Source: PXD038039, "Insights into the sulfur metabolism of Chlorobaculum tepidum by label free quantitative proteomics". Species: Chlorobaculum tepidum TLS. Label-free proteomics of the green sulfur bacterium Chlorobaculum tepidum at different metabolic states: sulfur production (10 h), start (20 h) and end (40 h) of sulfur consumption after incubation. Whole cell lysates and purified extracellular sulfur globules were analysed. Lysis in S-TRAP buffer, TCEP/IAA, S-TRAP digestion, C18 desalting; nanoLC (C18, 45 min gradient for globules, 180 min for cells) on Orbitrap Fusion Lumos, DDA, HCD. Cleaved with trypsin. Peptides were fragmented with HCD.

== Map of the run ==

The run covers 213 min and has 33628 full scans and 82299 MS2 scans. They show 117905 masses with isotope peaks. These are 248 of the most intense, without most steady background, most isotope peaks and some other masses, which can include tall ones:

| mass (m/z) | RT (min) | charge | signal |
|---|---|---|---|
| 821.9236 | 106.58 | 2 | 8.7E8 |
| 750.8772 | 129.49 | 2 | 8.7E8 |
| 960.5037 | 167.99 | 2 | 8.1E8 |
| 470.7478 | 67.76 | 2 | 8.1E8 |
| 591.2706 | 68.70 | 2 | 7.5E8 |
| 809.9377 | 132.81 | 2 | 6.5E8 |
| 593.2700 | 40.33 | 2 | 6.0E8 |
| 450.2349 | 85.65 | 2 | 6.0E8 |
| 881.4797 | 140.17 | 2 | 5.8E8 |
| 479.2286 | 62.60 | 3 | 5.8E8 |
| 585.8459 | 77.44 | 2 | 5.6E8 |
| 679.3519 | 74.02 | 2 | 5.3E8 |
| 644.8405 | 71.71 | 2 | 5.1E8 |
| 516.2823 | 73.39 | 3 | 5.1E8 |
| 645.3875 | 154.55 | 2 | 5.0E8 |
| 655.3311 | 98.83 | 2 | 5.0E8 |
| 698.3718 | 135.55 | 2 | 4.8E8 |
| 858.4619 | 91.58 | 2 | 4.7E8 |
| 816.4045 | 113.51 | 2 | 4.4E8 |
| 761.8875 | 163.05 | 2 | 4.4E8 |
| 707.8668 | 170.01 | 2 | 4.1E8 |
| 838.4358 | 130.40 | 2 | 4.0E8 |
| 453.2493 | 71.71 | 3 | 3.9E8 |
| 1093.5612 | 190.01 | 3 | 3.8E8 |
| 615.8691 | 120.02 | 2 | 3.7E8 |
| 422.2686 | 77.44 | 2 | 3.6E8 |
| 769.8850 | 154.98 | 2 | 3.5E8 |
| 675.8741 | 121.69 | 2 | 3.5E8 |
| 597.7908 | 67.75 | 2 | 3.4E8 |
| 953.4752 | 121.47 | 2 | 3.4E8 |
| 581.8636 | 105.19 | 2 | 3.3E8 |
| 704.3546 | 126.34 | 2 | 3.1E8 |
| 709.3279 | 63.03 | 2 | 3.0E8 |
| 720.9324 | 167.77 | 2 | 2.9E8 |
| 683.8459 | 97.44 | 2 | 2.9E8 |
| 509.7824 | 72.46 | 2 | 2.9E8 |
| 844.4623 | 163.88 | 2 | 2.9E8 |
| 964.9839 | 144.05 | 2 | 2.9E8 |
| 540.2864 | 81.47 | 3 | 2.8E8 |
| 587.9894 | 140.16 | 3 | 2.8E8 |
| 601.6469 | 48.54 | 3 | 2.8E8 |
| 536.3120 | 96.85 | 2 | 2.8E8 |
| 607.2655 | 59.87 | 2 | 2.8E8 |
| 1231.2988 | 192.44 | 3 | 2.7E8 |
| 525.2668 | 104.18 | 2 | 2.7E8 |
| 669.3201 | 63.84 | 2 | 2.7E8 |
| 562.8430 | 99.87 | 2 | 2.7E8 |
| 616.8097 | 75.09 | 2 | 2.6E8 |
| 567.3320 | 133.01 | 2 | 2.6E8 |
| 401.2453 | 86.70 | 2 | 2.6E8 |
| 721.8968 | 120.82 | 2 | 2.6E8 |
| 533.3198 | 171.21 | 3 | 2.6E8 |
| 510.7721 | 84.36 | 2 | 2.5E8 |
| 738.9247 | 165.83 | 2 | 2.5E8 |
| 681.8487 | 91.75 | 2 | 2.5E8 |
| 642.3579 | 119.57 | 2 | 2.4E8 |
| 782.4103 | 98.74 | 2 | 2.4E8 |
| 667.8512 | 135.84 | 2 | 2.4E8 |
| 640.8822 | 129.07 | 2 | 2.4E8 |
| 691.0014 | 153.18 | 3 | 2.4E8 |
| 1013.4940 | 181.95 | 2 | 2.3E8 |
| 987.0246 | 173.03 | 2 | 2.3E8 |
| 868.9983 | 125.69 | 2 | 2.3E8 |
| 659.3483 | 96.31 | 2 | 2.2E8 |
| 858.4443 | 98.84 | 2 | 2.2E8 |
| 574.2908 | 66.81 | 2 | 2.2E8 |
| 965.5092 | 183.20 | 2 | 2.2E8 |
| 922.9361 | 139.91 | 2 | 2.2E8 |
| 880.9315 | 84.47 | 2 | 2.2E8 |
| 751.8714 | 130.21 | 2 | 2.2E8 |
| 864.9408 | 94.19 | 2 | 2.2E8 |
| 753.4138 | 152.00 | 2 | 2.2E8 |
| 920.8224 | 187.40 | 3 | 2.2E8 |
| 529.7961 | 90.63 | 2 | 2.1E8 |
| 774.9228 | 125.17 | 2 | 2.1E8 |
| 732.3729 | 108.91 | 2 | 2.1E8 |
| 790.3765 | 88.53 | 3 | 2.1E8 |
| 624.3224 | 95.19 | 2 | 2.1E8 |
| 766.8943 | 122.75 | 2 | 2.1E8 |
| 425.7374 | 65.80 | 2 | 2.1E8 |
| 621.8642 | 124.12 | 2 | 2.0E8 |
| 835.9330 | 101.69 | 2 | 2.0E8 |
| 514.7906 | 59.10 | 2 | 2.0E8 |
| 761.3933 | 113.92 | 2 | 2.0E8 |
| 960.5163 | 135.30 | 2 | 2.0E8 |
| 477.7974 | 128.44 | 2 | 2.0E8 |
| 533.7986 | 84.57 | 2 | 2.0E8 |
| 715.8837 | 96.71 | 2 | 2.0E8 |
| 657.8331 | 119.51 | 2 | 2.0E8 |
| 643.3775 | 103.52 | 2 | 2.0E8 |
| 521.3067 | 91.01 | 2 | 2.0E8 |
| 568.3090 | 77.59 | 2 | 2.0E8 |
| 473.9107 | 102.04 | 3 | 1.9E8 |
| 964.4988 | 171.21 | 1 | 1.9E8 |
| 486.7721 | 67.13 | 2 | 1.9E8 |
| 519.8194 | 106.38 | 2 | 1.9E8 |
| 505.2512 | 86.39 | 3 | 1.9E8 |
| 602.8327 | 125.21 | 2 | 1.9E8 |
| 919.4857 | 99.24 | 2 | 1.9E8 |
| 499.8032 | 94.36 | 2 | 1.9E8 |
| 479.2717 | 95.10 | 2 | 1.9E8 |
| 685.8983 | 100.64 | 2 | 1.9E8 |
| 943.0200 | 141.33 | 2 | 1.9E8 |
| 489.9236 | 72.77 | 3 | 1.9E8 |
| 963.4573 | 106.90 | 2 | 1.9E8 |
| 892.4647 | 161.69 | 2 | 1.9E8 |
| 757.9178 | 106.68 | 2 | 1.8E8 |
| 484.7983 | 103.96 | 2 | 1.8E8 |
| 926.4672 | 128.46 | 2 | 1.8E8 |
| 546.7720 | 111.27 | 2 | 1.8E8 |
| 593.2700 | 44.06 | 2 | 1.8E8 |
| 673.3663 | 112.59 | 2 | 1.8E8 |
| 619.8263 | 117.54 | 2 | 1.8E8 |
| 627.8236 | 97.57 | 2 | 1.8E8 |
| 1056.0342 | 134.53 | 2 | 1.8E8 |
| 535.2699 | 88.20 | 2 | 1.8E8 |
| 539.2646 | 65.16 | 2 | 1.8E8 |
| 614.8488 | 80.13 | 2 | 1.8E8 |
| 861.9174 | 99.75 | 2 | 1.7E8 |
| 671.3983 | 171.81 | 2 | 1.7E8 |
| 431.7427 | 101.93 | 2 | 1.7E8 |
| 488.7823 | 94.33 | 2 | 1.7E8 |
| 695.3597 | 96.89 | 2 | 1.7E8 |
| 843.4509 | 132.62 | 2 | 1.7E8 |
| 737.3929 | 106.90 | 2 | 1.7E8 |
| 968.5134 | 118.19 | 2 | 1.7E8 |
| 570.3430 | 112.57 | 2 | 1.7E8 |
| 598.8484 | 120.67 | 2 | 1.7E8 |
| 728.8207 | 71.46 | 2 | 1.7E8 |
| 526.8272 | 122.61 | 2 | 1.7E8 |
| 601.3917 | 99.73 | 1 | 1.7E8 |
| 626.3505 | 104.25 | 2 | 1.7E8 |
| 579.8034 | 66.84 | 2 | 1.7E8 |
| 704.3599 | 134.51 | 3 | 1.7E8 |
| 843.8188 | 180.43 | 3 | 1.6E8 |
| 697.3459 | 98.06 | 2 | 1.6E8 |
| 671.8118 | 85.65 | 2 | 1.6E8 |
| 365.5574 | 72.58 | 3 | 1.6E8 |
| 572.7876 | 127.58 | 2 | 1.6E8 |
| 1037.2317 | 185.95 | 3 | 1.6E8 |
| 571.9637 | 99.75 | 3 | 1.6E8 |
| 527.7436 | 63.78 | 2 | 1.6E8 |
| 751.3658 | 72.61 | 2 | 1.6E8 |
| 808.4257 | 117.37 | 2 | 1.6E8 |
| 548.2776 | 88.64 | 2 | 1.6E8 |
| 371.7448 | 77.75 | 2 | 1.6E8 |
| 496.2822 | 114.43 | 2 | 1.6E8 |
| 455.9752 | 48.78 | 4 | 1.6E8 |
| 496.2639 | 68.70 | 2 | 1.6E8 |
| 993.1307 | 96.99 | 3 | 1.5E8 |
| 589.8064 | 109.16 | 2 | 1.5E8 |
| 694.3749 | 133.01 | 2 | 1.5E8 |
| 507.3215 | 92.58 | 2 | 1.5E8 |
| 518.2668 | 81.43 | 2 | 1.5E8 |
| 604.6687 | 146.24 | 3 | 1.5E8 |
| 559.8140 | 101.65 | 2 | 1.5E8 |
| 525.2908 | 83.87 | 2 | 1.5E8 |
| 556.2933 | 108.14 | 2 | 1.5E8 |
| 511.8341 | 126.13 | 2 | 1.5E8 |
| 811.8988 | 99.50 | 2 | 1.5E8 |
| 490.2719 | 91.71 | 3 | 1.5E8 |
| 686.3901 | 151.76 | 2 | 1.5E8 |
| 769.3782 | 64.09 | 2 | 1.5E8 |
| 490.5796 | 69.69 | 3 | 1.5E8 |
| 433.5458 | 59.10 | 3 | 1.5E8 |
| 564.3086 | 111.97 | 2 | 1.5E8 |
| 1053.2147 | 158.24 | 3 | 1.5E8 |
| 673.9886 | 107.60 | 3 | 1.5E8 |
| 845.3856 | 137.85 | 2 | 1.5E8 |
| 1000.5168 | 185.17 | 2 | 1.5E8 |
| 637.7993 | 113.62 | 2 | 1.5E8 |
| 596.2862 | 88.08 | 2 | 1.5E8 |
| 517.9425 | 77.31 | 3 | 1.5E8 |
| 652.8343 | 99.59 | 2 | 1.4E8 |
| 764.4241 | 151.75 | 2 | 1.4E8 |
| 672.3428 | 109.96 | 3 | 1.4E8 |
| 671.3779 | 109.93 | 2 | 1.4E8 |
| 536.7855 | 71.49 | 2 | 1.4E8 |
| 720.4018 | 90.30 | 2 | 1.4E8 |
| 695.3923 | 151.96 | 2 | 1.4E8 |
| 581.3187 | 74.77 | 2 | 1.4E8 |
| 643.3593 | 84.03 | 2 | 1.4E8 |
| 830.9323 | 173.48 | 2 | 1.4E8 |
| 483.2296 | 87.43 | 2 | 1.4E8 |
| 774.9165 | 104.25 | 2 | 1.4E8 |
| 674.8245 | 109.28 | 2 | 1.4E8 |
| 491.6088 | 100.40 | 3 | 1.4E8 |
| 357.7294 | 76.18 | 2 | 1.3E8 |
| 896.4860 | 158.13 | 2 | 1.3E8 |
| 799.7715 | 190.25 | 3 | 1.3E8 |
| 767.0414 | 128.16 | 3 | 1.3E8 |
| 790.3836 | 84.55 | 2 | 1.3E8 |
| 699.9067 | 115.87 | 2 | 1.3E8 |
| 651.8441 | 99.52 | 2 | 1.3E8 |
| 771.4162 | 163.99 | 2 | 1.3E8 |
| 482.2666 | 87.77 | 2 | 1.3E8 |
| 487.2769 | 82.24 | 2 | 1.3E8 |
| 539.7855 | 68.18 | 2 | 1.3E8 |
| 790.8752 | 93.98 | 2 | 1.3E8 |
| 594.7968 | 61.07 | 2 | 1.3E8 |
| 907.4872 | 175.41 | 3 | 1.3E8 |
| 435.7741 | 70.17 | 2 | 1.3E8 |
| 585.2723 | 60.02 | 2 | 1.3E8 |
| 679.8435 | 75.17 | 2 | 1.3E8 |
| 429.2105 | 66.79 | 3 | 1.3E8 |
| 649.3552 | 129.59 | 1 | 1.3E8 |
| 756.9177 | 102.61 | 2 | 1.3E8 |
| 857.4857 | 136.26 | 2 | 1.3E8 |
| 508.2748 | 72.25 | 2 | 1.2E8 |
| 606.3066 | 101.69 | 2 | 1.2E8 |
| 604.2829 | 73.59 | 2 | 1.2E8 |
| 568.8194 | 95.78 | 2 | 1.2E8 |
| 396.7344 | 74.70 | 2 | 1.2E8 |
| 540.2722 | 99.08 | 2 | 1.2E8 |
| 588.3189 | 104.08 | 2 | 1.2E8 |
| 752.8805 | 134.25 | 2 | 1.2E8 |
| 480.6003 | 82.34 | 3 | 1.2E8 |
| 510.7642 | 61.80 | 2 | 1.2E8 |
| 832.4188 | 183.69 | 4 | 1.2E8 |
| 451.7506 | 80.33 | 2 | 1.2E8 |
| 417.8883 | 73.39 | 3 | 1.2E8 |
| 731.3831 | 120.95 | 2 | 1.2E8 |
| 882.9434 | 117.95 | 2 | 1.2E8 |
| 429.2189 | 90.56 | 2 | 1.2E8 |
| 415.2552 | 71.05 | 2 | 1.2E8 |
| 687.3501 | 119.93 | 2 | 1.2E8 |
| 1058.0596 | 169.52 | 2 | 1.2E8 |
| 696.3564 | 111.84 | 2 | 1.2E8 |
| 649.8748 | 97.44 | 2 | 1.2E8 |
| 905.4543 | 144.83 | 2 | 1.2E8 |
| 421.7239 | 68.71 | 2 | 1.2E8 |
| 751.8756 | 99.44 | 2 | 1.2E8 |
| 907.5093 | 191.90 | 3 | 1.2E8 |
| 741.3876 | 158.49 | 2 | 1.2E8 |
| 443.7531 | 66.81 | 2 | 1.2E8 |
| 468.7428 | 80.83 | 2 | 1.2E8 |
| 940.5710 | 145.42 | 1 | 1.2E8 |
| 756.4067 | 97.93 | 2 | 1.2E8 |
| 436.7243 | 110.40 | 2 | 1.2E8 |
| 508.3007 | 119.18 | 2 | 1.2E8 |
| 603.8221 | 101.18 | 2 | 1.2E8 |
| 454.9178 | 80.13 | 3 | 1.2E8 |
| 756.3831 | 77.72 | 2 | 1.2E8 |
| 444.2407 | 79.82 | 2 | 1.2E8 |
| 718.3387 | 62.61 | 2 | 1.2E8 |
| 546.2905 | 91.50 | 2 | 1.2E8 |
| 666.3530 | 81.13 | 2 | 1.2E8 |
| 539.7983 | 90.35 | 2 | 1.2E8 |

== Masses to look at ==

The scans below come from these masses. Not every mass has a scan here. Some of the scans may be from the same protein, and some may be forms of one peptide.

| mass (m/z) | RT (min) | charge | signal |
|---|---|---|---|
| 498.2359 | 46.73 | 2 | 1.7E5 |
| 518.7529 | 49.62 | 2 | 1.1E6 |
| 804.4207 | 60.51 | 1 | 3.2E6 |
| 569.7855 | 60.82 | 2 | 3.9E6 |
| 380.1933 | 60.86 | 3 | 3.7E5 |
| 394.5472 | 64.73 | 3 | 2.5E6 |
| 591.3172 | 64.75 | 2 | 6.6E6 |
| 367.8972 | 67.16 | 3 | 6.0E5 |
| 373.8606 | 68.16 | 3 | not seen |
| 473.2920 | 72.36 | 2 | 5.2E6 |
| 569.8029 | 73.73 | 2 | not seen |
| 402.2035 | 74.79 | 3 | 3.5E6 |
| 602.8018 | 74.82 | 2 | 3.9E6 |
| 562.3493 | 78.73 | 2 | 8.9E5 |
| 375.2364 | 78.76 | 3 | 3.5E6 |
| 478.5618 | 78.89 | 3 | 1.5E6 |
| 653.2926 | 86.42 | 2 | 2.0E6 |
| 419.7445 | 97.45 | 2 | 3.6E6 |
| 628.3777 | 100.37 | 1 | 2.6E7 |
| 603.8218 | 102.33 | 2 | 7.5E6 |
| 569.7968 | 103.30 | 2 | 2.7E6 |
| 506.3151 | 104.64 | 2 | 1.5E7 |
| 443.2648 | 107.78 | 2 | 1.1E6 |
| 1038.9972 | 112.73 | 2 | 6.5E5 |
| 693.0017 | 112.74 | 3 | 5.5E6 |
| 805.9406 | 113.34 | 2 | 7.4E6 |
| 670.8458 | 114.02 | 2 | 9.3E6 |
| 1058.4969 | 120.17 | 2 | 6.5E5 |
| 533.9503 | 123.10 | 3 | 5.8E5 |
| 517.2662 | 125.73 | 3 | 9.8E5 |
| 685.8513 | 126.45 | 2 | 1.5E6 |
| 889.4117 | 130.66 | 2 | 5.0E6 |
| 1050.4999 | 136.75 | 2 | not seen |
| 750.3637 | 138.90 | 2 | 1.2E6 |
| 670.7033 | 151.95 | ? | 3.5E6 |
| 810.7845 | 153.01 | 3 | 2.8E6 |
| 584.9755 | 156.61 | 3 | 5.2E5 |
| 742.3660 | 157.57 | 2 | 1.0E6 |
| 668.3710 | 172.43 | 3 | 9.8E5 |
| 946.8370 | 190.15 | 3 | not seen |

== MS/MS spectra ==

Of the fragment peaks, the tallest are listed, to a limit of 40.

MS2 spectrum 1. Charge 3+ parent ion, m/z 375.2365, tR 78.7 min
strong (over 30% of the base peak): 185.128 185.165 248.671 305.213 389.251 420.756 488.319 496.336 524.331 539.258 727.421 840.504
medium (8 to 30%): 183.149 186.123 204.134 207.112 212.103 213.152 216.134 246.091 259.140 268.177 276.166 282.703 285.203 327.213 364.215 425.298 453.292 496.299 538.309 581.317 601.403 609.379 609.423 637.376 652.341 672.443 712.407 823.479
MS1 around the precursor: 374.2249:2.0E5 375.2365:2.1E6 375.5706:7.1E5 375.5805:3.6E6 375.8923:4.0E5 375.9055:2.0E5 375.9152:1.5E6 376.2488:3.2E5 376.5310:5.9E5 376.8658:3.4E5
Ion assignments: 840.504 -> y8, 727.421 -> y7, 185.128 -> b2, 420.756 -> y8²⁺, 204.134 -> y2, 823.479 -> y8-NH3, 327.213 -> LGR internal, 186.123 -> y2-H2O, 364.215 -> y7²⁺
Candidates:
* LAVLGRPNVGK (90%)
Protein: GTPase Der (der, Q8KBK3)
Apparently also in the isolation window: RKPAALVLTR, charge 3, m/z 375.58; its peaks: 276.166 -> y2, 285.203 -> b2, 389.251 -> y3, 453.292 -> b4, 488.319 -> y4, 524.331 -> b5, 601.403 -> y5, 672.443 -> y6

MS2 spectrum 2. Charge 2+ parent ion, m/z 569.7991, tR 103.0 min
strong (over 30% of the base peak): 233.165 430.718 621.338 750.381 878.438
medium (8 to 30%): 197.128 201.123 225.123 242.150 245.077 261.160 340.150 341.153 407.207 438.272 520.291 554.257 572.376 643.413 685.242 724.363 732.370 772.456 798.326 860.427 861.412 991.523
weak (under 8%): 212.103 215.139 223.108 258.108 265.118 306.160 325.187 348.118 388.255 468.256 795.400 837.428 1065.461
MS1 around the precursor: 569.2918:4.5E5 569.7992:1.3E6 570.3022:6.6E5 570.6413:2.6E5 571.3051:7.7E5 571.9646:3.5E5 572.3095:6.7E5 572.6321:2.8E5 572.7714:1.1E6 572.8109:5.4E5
Ion assignments: 878.438 -> y7, 233.165 -> a2, 750.381 -> y6, 621.338 -> y5, 430.718 -> y7-H2O²⁺, 861.412 -> y7-NH3, 407.207 -> y3, 520.291 -> y4, 261.160 -> b2, 242.150 -> LQ internal, 991.523 -> y8, 197.128 -> TL-H2O internal, 860.427 -> y7-H2O, 732.370 -> y6-H2O, 306.160 -> y2, 258.108 -> QE internal, 215.139 -> TL internal
Candidates:
* FLQETLTMR (99%)
Protein: GTPase Der (der, Q8KBK3)
Apparently also in the isolation window: DSYEAALGALK, charge 2, m/z 569.29; its peaks: 388.255 -> y4, 572.376 -> y6, 643.413 -> y7, 772.456 -> y8

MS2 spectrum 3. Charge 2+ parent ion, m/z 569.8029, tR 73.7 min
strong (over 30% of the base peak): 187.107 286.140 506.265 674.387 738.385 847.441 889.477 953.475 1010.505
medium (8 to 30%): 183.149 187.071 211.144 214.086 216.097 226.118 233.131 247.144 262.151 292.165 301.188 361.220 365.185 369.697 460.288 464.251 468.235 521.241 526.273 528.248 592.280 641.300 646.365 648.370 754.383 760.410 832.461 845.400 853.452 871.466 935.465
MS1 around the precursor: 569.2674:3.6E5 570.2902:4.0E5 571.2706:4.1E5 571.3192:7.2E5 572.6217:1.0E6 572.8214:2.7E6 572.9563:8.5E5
Ion assignments: 847.441 -> y7, 1010.505 -> y8, 292.165 -> b2, 760.410 -> y6, 646.365 -> y5, 460.288 -> y4, 262.151 -> y2, 361.220 -> y3
Candidates:
* KYSNWVVSR (99%)
Protein: Succinate/fumarate oxidoreductase, iron-sulfur protein, putative (CT2041, Q8KAW0)
Apparently also in the isolation window: SVGGTPIYM(ox)AK, charge 2, m/z 570.29; its peaks: 187.107 -> b2, 365.185 -> y3, 528.248 -> y4, 738.385 -> y6, 953.475 -> y9

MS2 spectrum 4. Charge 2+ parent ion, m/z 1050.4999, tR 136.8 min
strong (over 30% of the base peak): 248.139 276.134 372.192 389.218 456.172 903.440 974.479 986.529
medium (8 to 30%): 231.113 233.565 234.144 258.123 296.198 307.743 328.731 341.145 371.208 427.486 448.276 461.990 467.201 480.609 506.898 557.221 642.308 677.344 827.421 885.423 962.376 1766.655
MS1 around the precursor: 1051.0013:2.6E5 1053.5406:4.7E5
Ion assignments: 903.440 -> y8, 276.134 -> b2, 389.218 -> b3, 248.139 -> a2, 974.479 -> y9, 456.172 -> PEND internal, 372.192 -> b3-NH3, 234.144 -> y2, 258.123 -> b2-H2O, 885.423 -> y8-H2O, 557.221 -> PENDT internal, 677.344 -> y6, 371.208 -> b3-H2O, 448.276 -> y4, 341.145 -> PEN internal
Candidates:
* QFLLMDTGGYAPENDTLSK (90%)
Protein: GTPase Der (der, Q8KBK3)

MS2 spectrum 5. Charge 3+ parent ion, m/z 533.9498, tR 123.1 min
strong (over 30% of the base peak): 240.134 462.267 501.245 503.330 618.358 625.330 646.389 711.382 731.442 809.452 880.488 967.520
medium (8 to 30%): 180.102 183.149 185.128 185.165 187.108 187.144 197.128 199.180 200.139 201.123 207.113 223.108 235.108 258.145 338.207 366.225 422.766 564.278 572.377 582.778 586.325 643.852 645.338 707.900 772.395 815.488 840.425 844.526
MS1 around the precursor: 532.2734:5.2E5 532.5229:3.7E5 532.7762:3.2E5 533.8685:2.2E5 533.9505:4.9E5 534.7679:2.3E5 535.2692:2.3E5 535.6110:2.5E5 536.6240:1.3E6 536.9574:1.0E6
Ion assignments: 462.267 -> y4, 625.330 -> y5, 772.395 -> y6, 586.325 -> b6
Candidates:
* TKIDAGIEFYSSLR (90%)
Protein: GTPase Der (der, Q8KBK3)

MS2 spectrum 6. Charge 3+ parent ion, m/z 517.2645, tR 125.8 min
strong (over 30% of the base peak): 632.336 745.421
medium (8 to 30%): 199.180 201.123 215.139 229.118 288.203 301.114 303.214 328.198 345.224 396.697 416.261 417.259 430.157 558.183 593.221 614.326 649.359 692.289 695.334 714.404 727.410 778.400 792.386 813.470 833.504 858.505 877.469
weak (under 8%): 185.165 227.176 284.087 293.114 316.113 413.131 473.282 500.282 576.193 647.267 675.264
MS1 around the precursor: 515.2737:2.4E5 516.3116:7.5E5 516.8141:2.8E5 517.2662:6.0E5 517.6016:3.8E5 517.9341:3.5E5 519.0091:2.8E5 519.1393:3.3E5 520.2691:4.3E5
Ion assignments: 632.336 -> y6, 745.421 -> y7, 345.224 -> y3, 416.261 -> y4, 614.326 -> y6-H2O, 288.203 -> y2, 593.221 -> b5, 301.114 -> b3, 858.505 -> y8, 430.157 -> b4, 201.123 -> ID-CO internal, 199.180 -> LI-CO internal, 727.410 -> y7-H2O, 692.289 -> b6, 229.118 -> ID internal, 328.198 -> y3-NH3, 500.282 -> y5-NH3, 675.264 -> b6-NH3, 576.193 -> b5-NH3, 284.087 -> b3-NH3, 413.131 -> b4-NH3, 293.114 -> EY internal, 227.176 -> LI internal, 316.113 -> GEE internal
Candidates:
* NGEEYVLIDTAGLR (99%)
Protein: GTPase Der (der, Q8KBK3)

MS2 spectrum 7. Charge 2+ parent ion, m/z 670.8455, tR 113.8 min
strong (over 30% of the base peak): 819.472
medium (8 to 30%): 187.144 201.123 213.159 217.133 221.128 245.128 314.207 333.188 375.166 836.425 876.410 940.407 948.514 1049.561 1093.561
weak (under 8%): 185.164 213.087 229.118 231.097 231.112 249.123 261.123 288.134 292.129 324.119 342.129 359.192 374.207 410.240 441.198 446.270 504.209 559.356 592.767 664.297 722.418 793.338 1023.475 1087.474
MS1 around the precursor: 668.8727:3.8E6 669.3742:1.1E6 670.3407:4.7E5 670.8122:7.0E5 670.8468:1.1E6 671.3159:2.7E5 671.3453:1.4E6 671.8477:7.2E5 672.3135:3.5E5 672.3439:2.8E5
Ion assignments: 819.472 -> y7, 948.514 -> y8, 1049.561 -> y9, 201.123 -> IS internal, 375.166 -> b4-H2O, 221.128 -> FT-CO internal, 314.207 -> LIS internal, 333.188 -> y3, 249.123 -> FT internal, 231.112 -> FT-H2O internal, 374.207 -> PYL internal, 559.356 -> y5, 722.418 -> y6, 261.123 -> PY internal, 292.129 -> b3, 504.209 -> b5-H2O, 410.240 -> y7²⁺, 213.087 -> TE-H2O internal, 446.270 -> y4, 231.097 -> TE internal
Candidates:
* SGFTEPYLISAR (99%)
Protein: GTPase Der (der, Q8KBK3)

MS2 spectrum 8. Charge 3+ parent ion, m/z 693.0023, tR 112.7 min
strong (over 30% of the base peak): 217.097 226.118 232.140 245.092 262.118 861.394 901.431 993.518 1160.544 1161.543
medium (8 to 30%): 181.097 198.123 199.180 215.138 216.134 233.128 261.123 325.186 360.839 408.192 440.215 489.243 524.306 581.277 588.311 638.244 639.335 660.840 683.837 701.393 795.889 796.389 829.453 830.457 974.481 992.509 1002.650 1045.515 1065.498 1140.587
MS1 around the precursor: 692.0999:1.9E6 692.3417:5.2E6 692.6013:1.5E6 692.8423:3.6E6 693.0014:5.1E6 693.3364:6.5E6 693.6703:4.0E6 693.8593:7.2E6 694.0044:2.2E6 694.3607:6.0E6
Ion assignments: 1161.543 -> y9, 245.092 -> b2-NH3, 262.118 -> b2, 901.431 -> y7, 524.306 -> y4, 796.389 -> y13²⁺ isotope, 325.186 -> PQV internal, 581.277 -> y9²⁺, 440.215 -> PQVD internal, 795.889 -> y13²⁺, 639.335 -> y5, 408.192 -> PYF internal, 638.244 -> PYFDD internal
Candidates:
* FNPQVDSKPYFDDYTIK (90%)
Protein: Succinate/fumarate oxidoreductase, iron-sulfur protein, putative (CT2041, Q8KAW0)
Apparently also in the isolation window: M(ox)PFYQIVAADGR, charge 2, m/z 692.34; its peaks: 232.140 -> y2, 489.243 -> y5, 588.311 -> y6, 701.393 -> y7, 829.453 -> y8

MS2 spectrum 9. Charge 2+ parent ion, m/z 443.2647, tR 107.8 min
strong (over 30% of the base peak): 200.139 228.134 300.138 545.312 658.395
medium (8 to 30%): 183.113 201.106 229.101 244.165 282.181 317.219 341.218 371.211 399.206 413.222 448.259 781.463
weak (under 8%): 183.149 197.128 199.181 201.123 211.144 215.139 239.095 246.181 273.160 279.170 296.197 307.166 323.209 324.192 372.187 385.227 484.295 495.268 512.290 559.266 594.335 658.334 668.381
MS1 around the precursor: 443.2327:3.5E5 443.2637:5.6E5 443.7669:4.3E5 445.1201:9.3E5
Ion assignments: 200.139 -> a2, 545.312 -> y5, 300.138 -> PMA internal, 658.395 -> y6, 228.134 -> b2, 399.206 -> PMAV internal, 317.219 -> y3, 413.222 -> LPMA internal, 229.101 -> PM internal, 341.218 -> b3, 448.259 -> y4, 201.106 -> PM-CO internal, 273.160 -> y5²⁺, 183.149 -> LP-CO internal, 246.181 -> y2, 211.144 -> LP internal, 324.192 -> b3-NH3, 323.209 -> b3-H2O
Candidates:
* NLLPMAVK (99%)
Protein: Succinate/fumarate oxidoreductase, iron-sulfur protein, putative (CT2041, Q8KAW0)

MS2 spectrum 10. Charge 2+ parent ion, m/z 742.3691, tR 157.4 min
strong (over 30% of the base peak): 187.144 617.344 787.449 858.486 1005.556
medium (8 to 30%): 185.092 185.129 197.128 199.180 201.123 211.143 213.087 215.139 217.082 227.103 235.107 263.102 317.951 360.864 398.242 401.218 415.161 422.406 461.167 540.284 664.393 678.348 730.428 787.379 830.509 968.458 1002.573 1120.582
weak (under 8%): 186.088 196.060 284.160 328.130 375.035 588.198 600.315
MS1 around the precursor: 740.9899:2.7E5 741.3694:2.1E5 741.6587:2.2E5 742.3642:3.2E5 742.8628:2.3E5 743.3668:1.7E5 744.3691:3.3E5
Ion assignments: 617.344 -> y5, 787.449 -> y7, 858.486 -> y8, 187.144 -> IT-CO internal, 1005.556 -> y9, 1120.582 -> y10, 215.139 -> IT internal, 461.167 -> b4-H2O, 197.128 -> IT-H2O internal, 217.082 -> b2, 263.102 -> FD internal, 730.428 -> y6, 235.107 -> SF internal, 211.143 -> IP internal, 600.315 -> y5-NH3
Candidates:
* ESFDFAGIPITMR (99%)
Protein: GTPase Der (der, Q8KBK3)

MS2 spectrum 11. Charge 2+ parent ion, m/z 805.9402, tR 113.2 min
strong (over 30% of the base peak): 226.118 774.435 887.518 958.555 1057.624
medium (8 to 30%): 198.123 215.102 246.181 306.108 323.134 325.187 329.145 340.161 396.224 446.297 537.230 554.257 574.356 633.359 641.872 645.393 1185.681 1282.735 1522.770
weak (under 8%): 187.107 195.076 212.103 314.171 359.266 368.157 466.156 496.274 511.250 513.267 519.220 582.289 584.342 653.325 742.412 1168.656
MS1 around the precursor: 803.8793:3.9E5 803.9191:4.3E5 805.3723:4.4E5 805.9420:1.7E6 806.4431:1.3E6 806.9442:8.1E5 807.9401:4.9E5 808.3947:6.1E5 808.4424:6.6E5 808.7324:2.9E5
Ion assignments: 958.555 -> y9, 226.118 -> PQ internal, 1057.624 -> y10, 887.518 -> y8, 774.435 -> y7, 645.393 -> y6, 325.187 -> PQV internal, 1282.735 -> y12, 215.102 -> b2, 329.145 -> b3, 446.297 -> y4, 537.230 -> b5-NH3, 396.224 -> PQVA internal, 641.872 -> y12²⁺, 1185.681 -> y11, 198.123 -> PQ-CO internal, 574.356 -> y5, 554.257 -> b5, 340.161 -> NPQ internal, 633.359 -> y12-NH3²⁺, 246.181 -> y2, 187.107 -> a2, 314.171 -> ALE internal, 1168.656 -> y11-NH3, 584.342 -> y11-H2O²⁺, 653.325 -> b6, 359.266 -> y3, 212.103 -> NP internal
Candidates:
* VDNPQVALEAQSLVK (99%)
Protein: GTPase Der (der, Q8KBK3)

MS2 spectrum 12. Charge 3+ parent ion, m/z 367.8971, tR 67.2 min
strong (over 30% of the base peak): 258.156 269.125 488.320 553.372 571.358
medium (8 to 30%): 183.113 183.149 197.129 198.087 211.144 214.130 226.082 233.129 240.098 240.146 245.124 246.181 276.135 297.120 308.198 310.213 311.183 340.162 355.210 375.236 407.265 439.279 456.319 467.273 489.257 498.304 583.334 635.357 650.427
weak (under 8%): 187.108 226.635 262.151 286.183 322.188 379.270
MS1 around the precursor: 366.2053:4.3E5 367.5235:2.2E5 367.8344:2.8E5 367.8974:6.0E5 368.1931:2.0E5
Ion assignments: 258.156 -> b2, 553.372 -> y5, 456.319 -> y4, 355.210 -> b3, 246.181 -> y2, 308.198 -> PPL internal, 650.427 -> y6, 407.265 -> PPLV internal, 310.213 -> PLV internal, 240.146 -> b2-H2O, 226.635 -> b4²⁺
Candidates:
* RTPPPPPLVK (99%)
Protein: Succinate/fumarate oxidoreductase, iron-sulfur protein, putative (CT2041, Q8KAW0)

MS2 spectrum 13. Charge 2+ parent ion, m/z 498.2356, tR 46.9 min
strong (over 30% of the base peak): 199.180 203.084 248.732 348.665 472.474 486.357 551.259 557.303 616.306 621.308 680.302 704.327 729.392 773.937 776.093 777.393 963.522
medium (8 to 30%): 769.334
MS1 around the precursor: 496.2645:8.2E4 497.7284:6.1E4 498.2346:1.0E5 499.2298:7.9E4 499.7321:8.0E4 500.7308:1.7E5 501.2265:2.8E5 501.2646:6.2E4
Ion assignments: 729.392 -> y6-CH4SO, 203.084 -> b2, 680.302 -> y5, 616.306 -> y5-CH4SO, 551.259 -> y4
Candidates:
* AMLEQTM(ox)R (90%)
Protein: GTPase Der (der, Q8KBK3)

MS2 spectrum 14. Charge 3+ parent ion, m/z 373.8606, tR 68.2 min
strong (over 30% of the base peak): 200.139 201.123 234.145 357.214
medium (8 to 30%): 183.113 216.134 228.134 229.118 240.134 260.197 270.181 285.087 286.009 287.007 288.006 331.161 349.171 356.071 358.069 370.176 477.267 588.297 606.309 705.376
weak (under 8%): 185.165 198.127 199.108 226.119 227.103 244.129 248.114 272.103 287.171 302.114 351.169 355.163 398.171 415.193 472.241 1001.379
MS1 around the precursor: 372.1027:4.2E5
Ion assignments: 357.214 -> VEK internal, 234.145 -> y2, 349.171 -> y3, 705.376 -> y6, 606.309 -> y5, 477.267 -> y4, 216.134 -> y2-H2O, 588.297 -> y5-H2O, 331.161 -> y3-H2O, 472.241 -> VEKD internal, 302.114 -> b2, 415.193 -> b3
Candidates:
* WDLVEKDSK (99%)
Protein: GTPase Der (der, Q8KBK3)

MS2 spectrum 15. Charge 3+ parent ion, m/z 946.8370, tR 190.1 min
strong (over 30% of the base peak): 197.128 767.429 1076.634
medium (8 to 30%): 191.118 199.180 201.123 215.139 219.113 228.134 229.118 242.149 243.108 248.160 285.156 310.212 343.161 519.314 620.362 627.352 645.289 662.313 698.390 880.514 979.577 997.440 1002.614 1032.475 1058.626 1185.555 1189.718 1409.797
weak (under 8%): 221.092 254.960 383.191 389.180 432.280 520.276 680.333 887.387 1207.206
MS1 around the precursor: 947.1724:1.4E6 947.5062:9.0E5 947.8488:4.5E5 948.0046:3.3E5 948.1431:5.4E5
Ion assignments: 1076.634 -> y10, 197.128 -> PV internal, 767.429 -> y7, 310.212 -> IPV internal, 880.514 -> y8, 1409.797 -> y13, 191.118 -> a2, 645.289 -> b6-NH3, 243.108 -> QN internal, 1189.718 -> y11, 620.362 -> y6, 519.314 -> y5, 215.139 -> LT internal, 219.113 -> b2, 1058.626 -> y10-H2O, 662.313 -> b6, 248.160 -> y2, 285.156 -> LGN internal, 979.577 -> y9, 1032.475 -> b9, 1185.555 -> b11-NH3, 228.134 -> NL internal, 343.161 -> DNL internal, 242.149 -> LQ internal, 221.092 -> GY internal, 432.280 -> y4, 887.387 -> b8-NH3
Candidates:
* AFTDNLQNQLGNIGYIPVIFTSALTK (99%)
Protein: GTPase Der (der, Q8KBK3)

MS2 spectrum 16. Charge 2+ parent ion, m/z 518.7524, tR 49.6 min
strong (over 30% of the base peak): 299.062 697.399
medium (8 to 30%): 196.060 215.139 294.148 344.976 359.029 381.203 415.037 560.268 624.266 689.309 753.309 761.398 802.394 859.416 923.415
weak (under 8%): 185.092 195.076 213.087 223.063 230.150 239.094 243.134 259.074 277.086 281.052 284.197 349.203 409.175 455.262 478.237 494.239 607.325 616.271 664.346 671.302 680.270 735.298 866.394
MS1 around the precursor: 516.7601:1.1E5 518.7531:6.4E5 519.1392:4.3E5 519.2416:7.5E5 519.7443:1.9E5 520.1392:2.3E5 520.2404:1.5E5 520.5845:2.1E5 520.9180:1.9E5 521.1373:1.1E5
Ion assignments: 624.266 -> y5, 923.415 -> y8, 753.309 -> y6, 859.416 -> y8-CH4SO, 560.268 -> y5-CH4SO, 689.309 -> y6-CH4SO, 294.148 -> y2, 802.394 -> y7-CH4SO, 866.394 -> y7, 409.175 -> y3, 735.298 -> y6-H2O, 230.150 -> y2-CH4SO, 284.197 -> b3
Candidates:
* LGLESQDM(ox)K (99%)
Protein: GTPase Der (der, Q8KBK3)
Apparently also in the isolation window: EM(ox)PGLM(ox)ATR, charge 2, m/z 519.24; its peaks: 277.086 -> b2, 494.239 -> y4, 607.325 -> y5, 664.346 -> y6, 761.398 -> y7

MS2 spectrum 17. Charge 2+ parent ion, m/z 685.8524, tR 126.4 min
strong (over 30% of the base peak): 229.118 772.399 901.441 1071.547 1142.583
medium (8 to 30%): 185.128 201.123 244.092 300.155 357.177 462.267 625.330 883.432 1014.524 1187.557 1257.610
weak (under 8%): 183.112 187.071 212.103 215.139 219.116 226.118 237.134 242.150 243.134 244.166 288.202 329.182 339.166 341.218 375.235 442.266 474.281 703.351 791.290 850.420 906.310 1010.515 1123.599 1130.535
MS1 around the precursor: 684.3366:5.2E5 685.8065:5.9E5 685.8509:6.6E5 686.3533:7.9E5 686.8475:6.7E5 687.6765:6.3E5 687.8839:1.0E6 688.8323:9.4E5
Against scan 5, this peptide measures about 229.14 Da lighter. Recurring here: scan 5's y4, y5 and y6.
Ion assignments: 901.441 -> y7, 772.399 -> y6, 1142.583 -> y10, 1071.547 -> y9, 229.118 -> b2, 201.123 -> a2, 1257.610 -> y11, 625.330 -> y5, 1014.524 -> y8, 357.177 -> b4, 244.092 -> DAG internal, 462.267 -> y4, 300.155 -> b3, 883.432 -> y7-H2O, 329.182 -> a4, 375.235 -> y3, 242.150 -> AGI internal, 243.134 -> IE internal, 288.202 -> y2, 215.139 -> IE-CO internal, 339.166 -> b4-H2O, 187.071 -> DA internal
Candidates:
* IDAGIEFYSSLR (99%)
Protein: GTPase Der (der, Q8KBK3)

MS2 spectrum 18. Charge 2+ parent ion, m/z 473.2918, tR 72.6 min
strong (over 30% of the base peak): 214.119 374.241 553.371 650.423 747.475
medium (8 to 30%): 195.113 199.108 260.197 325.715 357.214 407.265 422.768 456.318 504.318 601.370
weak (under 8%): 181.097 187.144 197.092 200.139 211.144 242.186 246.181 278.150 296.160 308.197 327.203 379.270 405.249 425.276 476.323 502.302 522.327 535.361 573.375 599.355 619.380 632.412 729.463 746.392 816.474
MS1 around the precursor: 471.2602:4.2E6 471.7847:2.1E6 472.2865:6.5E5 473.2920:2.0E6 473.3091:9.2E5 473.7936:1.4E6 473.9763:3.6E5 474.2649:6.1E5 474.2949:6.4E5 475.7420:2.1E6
Against scan 12, the neutral mass is about 156.10 Da lighter. Shared peaks include scan 12's y2, y4, y5 and y6. Moved by the same mass: that scan's b3 to 199.108 (b2 here).
Ion assignments: 747.475 -> y7, 650.423 -> y6, 553.371 -> y5, 374.241 -> y7²⁺, 199.108 -> b2, 325.715 -> y6²⁺, 422.768 -> y8²⁺, 195.113 -> PP internal, 456.318 -> y4, 407.265 -> PPLV internal, 504.318 -> PPPLV internal, 601.370 -> PPPPLV internal, 278.150 -> b3-H2O, 502.302 -> PPPPL internal, 405.249 -> PPPL internal, 246.181 -> y2, 308.197 -> PPL internal, 296.160 -> b3, 211.144 -> PL internal, 599.355 -> PPPPPL internal, 181.097 -> b2-H2O
Candidates:
* TPPPPPLVK (99%)
Protein: Succinate/fumarate oxidoreductase, iron-sulfur protein, putative (CT2041, Q8KAW0)

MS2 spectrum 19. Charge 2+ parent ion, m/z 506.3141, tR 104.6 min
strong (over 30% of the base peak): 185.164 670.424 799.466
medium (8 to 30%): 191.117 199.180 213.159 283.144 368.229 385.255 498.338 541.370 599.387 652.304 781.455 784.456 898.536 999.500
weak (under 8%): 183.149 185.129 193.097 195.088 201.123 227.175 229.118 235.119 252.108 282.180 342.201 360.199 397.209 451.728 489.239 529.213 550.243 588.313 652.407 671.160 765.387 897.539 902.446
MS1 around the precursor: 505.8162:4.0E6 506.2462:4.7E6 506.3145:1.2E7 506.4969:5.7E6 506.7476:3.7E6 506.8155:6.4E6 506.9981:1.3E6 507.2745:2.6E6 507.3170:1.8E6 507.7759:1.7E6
Ion assignments: 799.466 -> y7, 185.164 -> a2, 670.424 -> y6, 599.387 -> y5, 385.255 -> y3, 213.159 -> b2, 898.536 -> y8, 781.455 -> y7-H2O, 368.229 -> y3-NH3, 498.338 -> y4, 342.201 -> b3, 201.123 -> VE-CO internal, 652.407 -> y6-H2O, 229.118 -> VE internal
Candidates:
* LVEATLPIR (99%)
Protein: Succinate/fumarate oxidoreductase, iron-sulfur protein, putative (CT2041, Q8KAW0)
Apparently also in the isolation window: LAFYGYGHNPHLYEGQR, charge 4, m/z 506.25; its peaks: 185.129 -> b2, 360.199 -> y3, 489.239 -> y4, 652.304 -> y5, 765.387 -> y6, 902.446 -> y7, 999.500 -> y8

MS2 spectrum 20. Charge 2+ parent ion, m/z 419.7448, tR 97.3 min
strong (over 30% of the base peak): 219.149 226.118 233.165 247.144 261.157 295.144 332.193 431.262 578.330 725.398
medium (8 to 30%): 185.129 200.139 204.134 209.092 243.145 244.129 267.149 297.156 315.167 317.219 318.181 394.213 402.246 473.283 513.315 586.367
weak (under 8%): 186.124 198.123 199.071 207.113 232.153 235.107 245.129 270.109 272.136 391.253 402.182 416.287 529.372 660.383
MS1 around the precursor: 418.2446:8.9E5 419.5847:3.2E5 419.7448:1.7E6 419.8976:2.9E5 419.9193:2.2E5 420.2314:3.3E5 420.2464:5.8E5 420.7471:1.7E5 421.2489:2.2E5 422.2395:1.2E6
Ion assignments: 233.165 -> a2, 332.193 -> y3, 261.157 -> b2, 578.330 -> b5, 219.149 -> FV-CO internal, 295.144 -> FF internal, 431.262 -> y4, 247.144 -> FV internal, 725.398 -> y6, 267.149 -> FF-CO internal, 244.129 -> y2-NH3, 315.167 -> y3-NH3, 394.213 -> FFV internal, 318.181 -> FVA internal, 243.145 -> y2-H2O
Candidates:
* IFFVANK (99%)
Protein: GTPase Der (der, Q8KBK3)

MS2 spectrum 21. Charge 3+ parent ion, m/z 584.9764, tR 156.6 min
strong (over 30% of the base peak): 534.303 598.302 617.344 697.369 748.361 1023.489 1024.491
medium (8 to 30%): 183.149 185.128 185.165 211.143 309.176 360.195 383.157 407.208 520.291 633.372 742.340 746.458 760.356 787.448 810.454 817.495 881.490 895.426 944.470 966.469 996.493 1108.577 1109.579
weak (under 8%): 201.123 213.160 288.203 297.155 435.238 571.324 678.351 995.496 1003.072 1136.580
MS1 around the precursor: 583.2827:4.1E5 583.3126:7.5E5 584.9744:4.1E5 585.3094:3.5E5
Ion assignments: 617.344 -> y5, 1024.491 -> b9 isotope, 1023.489 -> b9, 748.361 -> b6, 407.208 -> y3, 309.176 -> y5²⁺, 787.448 -> y7, 1109.579 -> a10 isotope, 1108.577 -> a10, 895.426 -> b7, 966.469 -> b8, 520.291 -> y4, 1136.580 -> b10, 995.496 -> a9
Candidates:
* LRESFDFAGIPITMR (99%)
Protein: GTPase Der (der, Q8KBK3)
Apparently also in the isolation window: VIM(ox)PDSTIALVYM(ox)LR, charge 3, m/z 585.31; its peaks: 213.160 -> b2, 288.203 -> y2, 360.195 -> b3, 435.238 -> y3, 598.302 -> y4, 697.369 -> y5, 760.356 -> b7, 810.454 -> y6, 881.490 -> y7, 944.470 -> b9

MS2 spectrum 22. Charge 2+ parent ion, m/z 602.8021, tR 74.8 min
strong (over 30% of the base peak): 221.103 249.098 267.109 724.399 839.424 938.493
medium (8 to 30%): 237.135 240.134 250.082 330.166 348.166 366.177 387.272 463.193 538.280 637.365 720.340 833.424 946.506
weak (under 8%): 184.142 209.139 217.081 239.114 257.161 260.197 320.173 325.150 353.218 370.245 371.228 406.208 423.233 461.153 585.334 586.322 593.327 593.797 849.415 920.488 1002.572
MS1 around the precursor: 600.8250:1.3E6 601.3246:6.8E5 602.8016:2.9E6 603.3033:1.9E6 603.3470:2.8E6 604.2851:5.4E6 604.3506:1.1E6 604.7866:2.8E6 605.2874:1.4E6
Ion assignments: 938.493 -> y8, 839.424 -> y7, 249.098 -> b2-H2O, 267.109 -> b2, 724.399 -> y6, 538.280 -> y9²⁺, 366.177 -> b3, 348.166 -> b3-H2O, 463.193 -> b4-H2O, 237.135 -> HV internal, 637.365 -> y5, 209.139 -> HV-CO internal, 920.488 -> y8-H2O, 239.114 -> a2, 406.208 -> y3-NH3, 593.797 -> prec-H2O²⁺, 423.233 -> y3
Candidates:
* EHVDSTLTFR (99%)
Protein: Succinate/fumarate oxidoreductase, iron-sulfur protein, putative (CT2041, Q8KAW0)

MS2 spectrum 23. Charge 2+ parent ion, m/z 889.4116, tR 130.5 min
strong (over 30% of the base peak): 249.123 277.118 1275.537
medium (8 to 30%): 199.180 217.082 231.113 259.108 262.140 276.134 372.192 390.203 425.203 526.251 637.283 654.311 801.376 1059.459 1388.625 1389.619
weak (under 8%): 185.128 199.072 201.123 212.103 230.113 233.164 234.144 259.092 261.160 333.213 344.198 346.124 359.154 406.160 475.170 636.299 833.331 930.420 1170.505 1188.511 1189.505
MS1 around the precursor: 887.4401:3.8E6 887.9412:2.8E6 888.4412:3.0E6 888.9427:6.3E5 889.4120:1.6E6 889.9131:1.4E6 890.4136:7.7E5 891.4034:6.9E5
Ion assignments: 277.118 -> b2, 249.123 -> a2, 1275.537 -> y10, 526.251 -> y4, 259.108 -> b2-H2O, 390.203 -> b3, 262.140 -> y2, 372.192 -> b3-H2O, 425.203 -> y3, 1389.619 -> y11 isotope, 801.376 -> y6, 276.134 -> FQ internal, 217.082 -> SE internal, 637.283 -> y5-NH3, 654.311 -> y5, 1059.459 -> y8, 1388.625 -> y11, 930.420 -> y7, 259.092 -> EE internal, 475.170 -> SEEE internal, 346.124 -> SEE internal, 1189.505 -> y9 isotope, 1188.511 -> y9, 233.164 -> FL-CO internal, 261.160 -> FL internal, 636.299 -> y5-H2O, 201.123 -> IS internal, 212.103 -> QT-H2O internal, 1170.505 -> y9-H2O, 406.160 -> EEF internal, 230.113 -> QT internal, 199.072 -> SE-H2O internal
Candidates:
* EFLISEEEFQTYDK (99%)
Protein: Succinate/fumarate oxidoreductase, iron-sulfur protein, putative (CT2041, Q8KAW0)

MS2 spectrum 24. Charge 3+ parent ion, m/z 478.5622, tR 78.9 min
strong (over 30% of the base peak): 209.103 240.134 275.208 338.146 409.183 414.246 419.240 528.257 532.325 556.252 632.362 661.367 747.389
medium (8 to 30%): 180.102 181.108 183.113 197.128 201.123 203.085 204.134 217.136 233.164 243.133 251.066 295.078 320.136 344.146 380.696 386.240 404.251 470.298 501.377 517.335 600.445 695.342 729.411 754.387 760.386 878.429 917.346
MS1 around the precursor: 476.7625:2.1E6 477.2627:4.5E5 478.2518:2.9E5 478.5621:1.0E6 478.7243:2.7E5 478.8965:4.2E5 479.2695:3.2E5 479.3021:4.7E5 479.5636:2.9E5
Ion assignments: 409.183 -> b4, 556.252 -> b5, 209.103 -> b2, 747.389 -> y6, 275.208 -> y2, 528.257 -> a5, 338.146 -> b3, 632.362 -> y5, 404.251 -> y3, 878.429 -> y7, 320.136 -> b3-H2O, 181.108 -> a2, 386.240 -> y3-H2O, 344.146 -> b6²⁺, 917.346 -> b8, 517.335 -> y4, 243.133 -> IE internal
Candidates:
* HAEAFMDDIEKK (99%)
Protein: Succinate/fumarate oxidoreductase, iron-sulfur protein, putative (CT2041, Q8KAW0)

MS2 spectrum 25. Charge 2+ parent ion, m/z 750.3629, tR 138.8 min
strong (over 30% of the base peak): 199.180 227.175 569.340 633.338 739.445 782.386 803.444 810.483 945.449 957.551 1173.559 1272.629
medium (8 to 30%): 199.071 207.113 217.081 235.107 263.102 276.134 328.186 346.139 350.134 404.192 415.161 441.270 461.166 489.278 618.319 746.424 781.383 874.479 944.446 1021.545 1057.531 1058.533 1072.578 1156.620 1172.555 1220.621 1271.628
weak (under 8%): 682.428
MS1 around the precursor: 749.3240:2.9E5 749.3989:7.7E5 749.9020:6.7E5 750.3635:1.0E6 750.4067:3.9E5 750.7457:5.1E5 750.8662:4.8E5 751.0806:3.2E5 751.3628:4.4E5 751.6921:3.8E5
Compared with scan 10, the neutral mass is about 15.99 Da heavier. Recurring here: scan 10's b2. Moved by the same mass: scan 10's y5 to 633.338, y6 to 746.424, y7 to 803.444, y8 to 874.479, y9 to 1021.545.
Ion assignments: 569.340 -> y5-CH4SO, 633.338 -> y5, 739.445 -> y7-CH4SO, 810.483 -> y8-CH4SO, 803.444 -> y7, 957.551 -> y9-CH4SO, 461.166 -> b4-H2O, 1072.578 -> y10-CH4SO, 874.479 -> y8, 199.071 -> b2-H2O, 1021.545 -> y9, 346.139 -> b3-H2O, 746.424 -> y6, 217.081 -> b2, 682.428 -> y6-CH4SO
Candidates:
* ESFDFAGIPITM(ox)R (99%)
Protein: GTPase Der (der, Q8KBK3)
Apparently also in the isolation window: LIVDLYYEGGLSR, charge 2, m/z 749.40; its peaks: 227.175 -> b2, 441.270 -> b4, 489.278 -> y5, 618.319 -> y6, 781.383 -> y7, 944.446 -> y8, 1057.531 -> y9, 1172.555 -> y10, 1271.628 -> y11

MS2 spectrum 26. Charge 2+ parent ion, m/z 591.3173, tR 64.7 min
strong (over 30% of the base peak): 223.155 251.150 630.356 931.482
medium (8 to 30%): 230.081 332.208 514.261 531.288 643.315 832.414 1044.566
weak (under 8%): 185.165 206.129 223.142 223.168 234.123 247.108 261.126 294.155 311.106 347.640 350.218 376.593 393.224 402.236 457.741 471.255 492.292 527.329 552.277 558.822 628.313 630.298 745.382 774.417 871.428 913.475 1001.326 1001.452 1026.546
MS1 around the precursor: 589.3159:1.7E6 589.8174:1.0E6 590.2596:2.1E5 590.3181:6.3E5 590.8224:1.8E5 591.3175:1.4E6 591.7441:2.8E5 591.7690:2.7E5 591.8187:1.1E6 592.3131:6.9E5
Ion assignments: 931.482 -> y9, 223.155 -> a2, 251.150 -> b2, 630.356 -> y6, 832.414 -> y8, 1044.566 -> y10, 332.208 -> b3-H2O, 531.288 -> y5, 514.261 -> y5-NH3, 552.277 -> b5, 350.218 -> b3, 913.475 -> y9-H2O, 745.382 -> y7, 1026.546 -> y10-H2O
Candidates:
* HIVSDVPGTTR (99%)
Protein: GTPase Der (der, Q8KBK3)

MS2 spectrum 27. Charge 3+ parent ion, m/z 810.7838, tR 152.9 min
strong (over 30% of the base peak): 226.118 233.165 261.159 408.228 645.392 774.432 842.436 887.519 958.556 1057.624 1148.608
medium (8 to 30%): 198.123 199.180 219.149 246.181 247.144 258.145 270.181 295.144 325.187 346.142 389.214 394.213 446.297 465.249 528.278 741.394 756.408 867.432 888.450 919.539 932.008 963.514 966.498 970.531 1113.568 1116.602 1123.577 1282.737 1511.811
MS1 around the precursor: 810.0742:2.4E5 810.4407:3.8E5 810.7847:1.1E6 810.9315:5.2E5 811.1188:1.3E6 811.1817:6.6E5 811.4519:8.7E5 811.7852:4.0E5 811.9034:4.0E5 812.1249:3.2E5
Compared with scan 11, the neutral mass is about 819.46 Da heavier. Shared peaks include scan 11's y2, y4, y6, y7, y8, y9, y10 and y12. Moved by the same mass: that scan's b3 to 1148.608 (b10 here).
Ion assignments: 233.165 -> a2, 958.556 -> y9, 261.159 -> b2, 226.118 -> PQ internal, 1057.624 -> y10, 774.432 -> y7, 887.519 -> y8, 1148.608 -> b10, 645.392 -> y6, 408.228 -> b3, 446.297 -> y4, 1282.737 -> y12, 219.149 -> FV-CO internal, 325.187 -> PQV internal, 246.181 -> y2, 295.144 -> FF internal, 919.539 -> b8, 247.144 -> FV internal, 394.213 -> FFV internal, 198.123 -> PQ-CO internal, 756.408 -> y14²⁺, 1511.811 -> y14, 465.249 -> FFVA internal
Candidates:
* IFFVANKVDNPQVALEAQSLVK (99%)
Protein: GTPase Der (der, Q8KBK3)

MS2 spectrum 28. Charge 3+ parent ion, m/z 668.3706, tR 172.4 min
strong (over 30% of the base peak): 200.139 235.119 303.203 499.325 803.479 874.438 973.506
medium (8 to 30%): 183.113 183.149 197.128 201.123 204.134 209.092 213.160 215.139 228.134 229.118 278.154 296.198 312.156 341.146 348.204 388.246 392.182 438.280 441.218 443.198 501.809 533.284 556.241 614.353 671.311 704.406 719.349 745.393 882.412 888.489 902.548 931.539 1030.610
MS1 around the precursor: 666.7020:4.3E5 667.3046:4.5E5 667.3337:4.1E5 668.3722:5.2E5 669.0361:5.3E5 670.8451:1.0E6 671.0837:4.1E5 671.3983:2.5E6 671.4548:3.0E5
Ion assignments: 200.139 -> a2, 499.325 -> y5, 874.438 -> y8, 973.506 -> y9, 303.203 -> y3, 235.119 -> PH internal, 204.134 -> y2, 745.393 -> y7, 704.406 -> PHIKDL internal, 201.123 -> DL-CO internal, 228.134 -> b2, 229.118 -> DL internal, 197.128 -> PV internal, 1030.610 -> b9, 614.353 -> y6, 931.539 -> b8, 312.156 -> DPV internal, 296.198 -> PVV internal, 443.198 -> MDPV internal, 348.204 -> LPH internal, 213.160 -> LV internal, 888.489 -> y16²⁺
Candidates:
* NLPHIKDLVVEMDPVVGK (99%)
Protein: Succinate/fumarate oxidoreductase, iron-sulfur protein, putative (CT2041, Q8KAW0)

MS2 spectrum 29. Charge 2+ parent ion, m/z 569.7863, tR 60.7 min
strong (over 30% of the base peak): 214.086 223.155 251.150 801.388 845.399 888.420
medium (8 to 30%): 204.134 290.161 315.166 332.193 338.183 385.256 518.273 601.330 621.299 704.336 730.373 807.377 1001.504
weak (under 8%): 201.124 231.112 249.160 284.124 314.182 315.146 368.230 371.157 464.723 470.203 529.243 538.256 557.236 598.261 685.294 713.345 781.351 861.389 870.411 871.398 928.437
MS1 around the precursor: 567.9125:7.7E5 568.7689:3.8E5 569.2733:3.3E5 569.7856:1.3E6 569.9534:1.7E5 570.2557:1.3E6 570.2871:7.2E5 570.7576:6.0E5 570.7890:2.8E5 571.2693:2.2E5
Ion assignments: 223.155 -> a2, 888.420 -> y8, 251.150 -> b2, 801.388 -> y7, 518.273 -> y4, 204.134 -> y2, 1001.504 -> y9, 621.299 -> b6, 332.193 -> y3, 704.336 -> y6, 315.166 -> y3-NH3, 807.377 -> b7, 338.183 -> b3, 870.411 -> y8-H2O, 871.398 -> y8-NH3, 371.157 -> SPGE internal, 284.124 -> PGE internal, 598.261 -> PGEWQ internal, 314.182 -> y3-H2O, 201.124 -> IS internal, 315.146 -> WQ internal, 470.203 -> PGEW internal
Candidates:
* HISPGEWQGK (99%)
Protein: GTPase Der (der, Q8KBK3)
Apparently also in the isolation window: FM(ox)DESEPLR, charge 2, m/z 570.26; its peaks: 385.256 -> y3, 601.330 -> y5, 730.373 -> y6, 845.399 -> y7

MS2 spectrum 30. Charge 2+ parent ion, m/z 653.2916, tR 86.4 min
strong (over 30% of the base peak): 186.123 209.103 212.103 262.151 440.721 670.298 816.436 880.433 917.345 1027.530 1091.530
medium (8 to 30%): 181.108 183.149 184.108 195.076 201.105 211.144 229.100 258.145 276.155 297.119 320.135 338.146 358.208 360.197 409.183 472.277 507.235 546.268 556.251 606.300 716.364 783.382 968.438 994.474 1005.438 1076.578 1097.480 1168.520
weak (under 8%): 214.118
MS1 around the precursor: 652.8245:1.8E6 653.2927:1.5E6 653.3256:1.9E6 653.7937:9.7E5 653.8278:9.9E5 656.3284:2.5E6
Relative to scan 24, the neutral mass is about 128.10 Da lighter. The peaks in common include that scan's b2, b3, b4, b5 and b8. Shifted by that mass: scan 24's y3 to 276.155 (y2 here).
Ion assignments: 917.345 -> b8, 209.103 -> b2, 181.108 -> a2, 320.135 -> b3-H2O, 258.145 -> y2-H2O, 1097.480 -> y9, 1168.520 -> y10, 276.155 -> y2, 968.438 -> y8, 556.251 -> b5, 338.146 -> b3, 409.183 -> b4
Candidates:
* HAEAFMDDIEK (99%)
Protein: Succinate/fumarate oxidoreductase, iron-sulfur protein, putative (CT2041, Q8KAW0)
Apparently also in the isolation window: NVPNPIYM(ox)QGR, charge 2, m/z 652.82; its peaks: 214.118 -> b2, 360.197 -> y3, 507.235 -> y4, 670.298 -> y5, 783.382 -> y6, 880.433 -> y7, 994.474 -> y8, 1091.530 -> y9

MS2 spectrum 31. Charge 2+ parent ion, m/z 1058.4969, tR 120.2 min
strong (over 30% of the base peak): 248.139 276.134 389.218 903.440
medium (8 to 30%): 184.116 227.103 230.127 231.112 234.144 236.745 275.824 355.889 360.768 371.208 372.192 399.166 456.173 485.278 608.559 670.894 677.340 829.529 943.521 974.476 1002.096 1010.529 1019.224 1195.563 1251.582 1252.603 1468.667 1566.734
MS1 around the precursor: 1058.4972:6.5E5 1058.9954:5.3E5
Against scan 4, the neutral mass is about 15.99 Da heavier. The peaks in common include that scan's b2, b3, y2, y6, y8 and y9.
Ion assignments: 903.440 -> y8, 389.218 -> b3, 276.134 -> b2, 248.139 -> a2, 234.144 -> y2, 974.476 -> y9, 371.208 -> b3-H2O, 372.192 -> b3-NH3, 456.173 -> PEND internal, 1251.582 -> y12, 677.340 -> y6, 485.278 -> b4-NH3, 227.103 -> PE internal
Candidates:
* QFLLM(ox)DTGGYAPENDTLSK (90%)
Protein: GTPase Der (der, Q8KBK3)

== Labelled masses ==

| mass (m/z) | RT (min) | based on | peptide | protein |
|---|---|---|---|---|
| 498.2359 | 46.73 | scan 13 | AMLEQTM(ox)R | der |
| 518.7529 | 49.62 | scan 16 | LGLESQDM(ox)K | der |
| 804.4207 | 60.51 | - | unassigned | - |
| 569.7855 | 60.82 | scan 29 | HISPGEWQGK | der |
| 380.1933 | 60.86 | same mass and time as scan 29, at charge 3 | HISPGEWQGK | der |
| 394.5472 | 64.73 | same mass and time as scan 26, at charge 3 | HIVSDVPGTTR | der |
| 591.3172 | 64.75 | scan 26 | HIVSDVPGTTR | der |
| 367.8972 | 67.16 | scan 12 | RTPPPPPLVK | Succinate/fumarate oxidoreductase, iron-sulfur protein, putative (Q8KAW0) |
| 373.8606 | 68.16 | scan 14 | WDLVEKDSK | der |
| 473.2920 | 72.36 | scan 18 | TPPPPPLVK | Succinate/fumarate oxidoreductase, iron-sulfur protein, putative (Q8KAW0) |
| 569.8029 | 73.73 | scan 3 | KYSNWVVSR | Succinate/fumarate oxidoreductase, iron-sulfur protein, putative (Q8KAW0) |
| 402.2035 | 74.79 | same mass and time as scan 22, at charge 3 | EHVDSTLTFR | Succinate/fumarate oxidoreductase, iron-sulfur protein, putative (Q8KAW0) |
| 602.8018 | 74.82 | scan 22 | EHVDSTLTFR | Succinate/fumarate oxidoreductase, iron-sulfur protein, putative (Q8KAW0) |
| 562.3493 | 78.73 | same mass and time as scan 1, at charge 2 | LAVLGRPNVGK | der |
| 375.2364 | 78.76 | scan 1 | LAVLGRPNVGK | der |
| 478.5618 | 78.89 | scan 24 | HAEAFMDDIEKK | Succinate/fumarate oxidoreductase, iron-sulfur protein, putative (Q8KAW0) |
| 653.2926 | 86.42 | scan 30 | HAEAFMDDIEK | Succinate/fumarate oxidoreductase, iron-sulfur protein, putative (Q8KAW0) |
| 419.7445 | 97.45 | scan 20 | IFFVANK | der |
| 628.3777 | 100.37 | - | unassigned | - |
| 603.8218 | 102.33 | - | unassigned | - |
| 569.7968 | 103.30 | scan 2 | FLQETLTMR | der |
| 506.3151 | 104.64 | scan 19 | LVEATLPIR | Succinate/fumarate oxidoreductase, iron-sulfur protein, putative (Q8KAW0) |
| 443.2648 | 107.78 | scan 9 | NLLPMAVK | Succinate/fumarate oxidoreductase, iron-sulfur protein, putative (Q8KAW0) |
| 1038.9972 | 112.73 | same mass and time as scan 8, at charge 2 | FNPQVDSKPYFDDYTIK | Succinate/fumarate oxidoreductase, iron-sulfur protein, putative (Q8KAW0) |
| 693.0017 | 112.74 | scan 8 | FNPQVDSKPYFDDYTIK | Succinate/fumarate oxidoreductase, iron-sulfur protein, putative (Q8KAW0) |
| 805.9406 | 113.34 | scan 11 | VDNPQVALEAQSLVK | der |
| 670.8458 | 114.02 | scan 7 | SGFTEPYLISAR | der |
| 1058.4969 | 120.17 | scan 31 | QFLLM(ox)DTGGYAPENDTLSK | der |
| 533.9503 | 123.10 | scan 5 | TKIDAGIEFYSSLR | der |
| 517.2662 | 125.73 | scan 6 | NGEEYVLIDTAGLR | der |
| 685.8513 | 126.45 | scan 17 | IDAGIEFYSSLR | der |
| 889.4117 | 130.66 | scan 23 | EFLISEEEFQTYDK | Succinate/fumarate oxidoreductase, iron-sulfur protein, putative (Q8KAW0) |
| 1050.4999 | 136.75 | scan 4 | QFLLMDTGGYAPENDTLSK | der |
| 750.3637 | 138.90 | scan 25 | ESFDFAGIPITM(ox)R | der |
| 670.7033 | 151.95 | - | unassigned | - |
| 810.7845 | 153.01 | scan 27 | IFFVANKVDNPQVALEAQSLVK | der |
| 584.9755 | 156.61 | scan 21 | LRESFDFAGIPITMR | der |
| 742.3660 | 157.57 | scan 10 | ESFDFAGIPITMR | der |
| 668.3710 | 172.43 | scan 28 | NLPHIKDLVVEMDPVVGK | Succinate/fumarate oxidoreductase, iron-sulfur protein, putative (Q8KAW0) |
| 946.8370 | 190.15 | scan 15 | AFTDNLQNQLGNIGYIPVIFTSALTK | der |

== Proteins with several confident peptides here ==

- Scans 1, 2, 4, 5, 6, 7, 10, 11, 13, 14, 15, 16, 17, 20, 21, 25, 26, 27, 29 and 31: 18 peptides of GTPase Der (der, Q8KBK3). These scans cover residues 41-77, 115-148, 180-190, 203-213, 223-236, 239-252, 271-279, 298-306, 310-335, 364-372 and 419-433 of its 437 residues.
- Scans 3, 8, 9, 12, 18, 19, 22, 23, 24, 28 and 30: 11 peptides of Succinate/fumarate oxidoreductase, iron-sulfur protein, putative (CT2041, Q8KAW0). These scans cover residues 22-38, 54-63, 110-127, 130-138, 148-161, 262-273, 276-284, 294-301 and 307-316 of its 345 residues.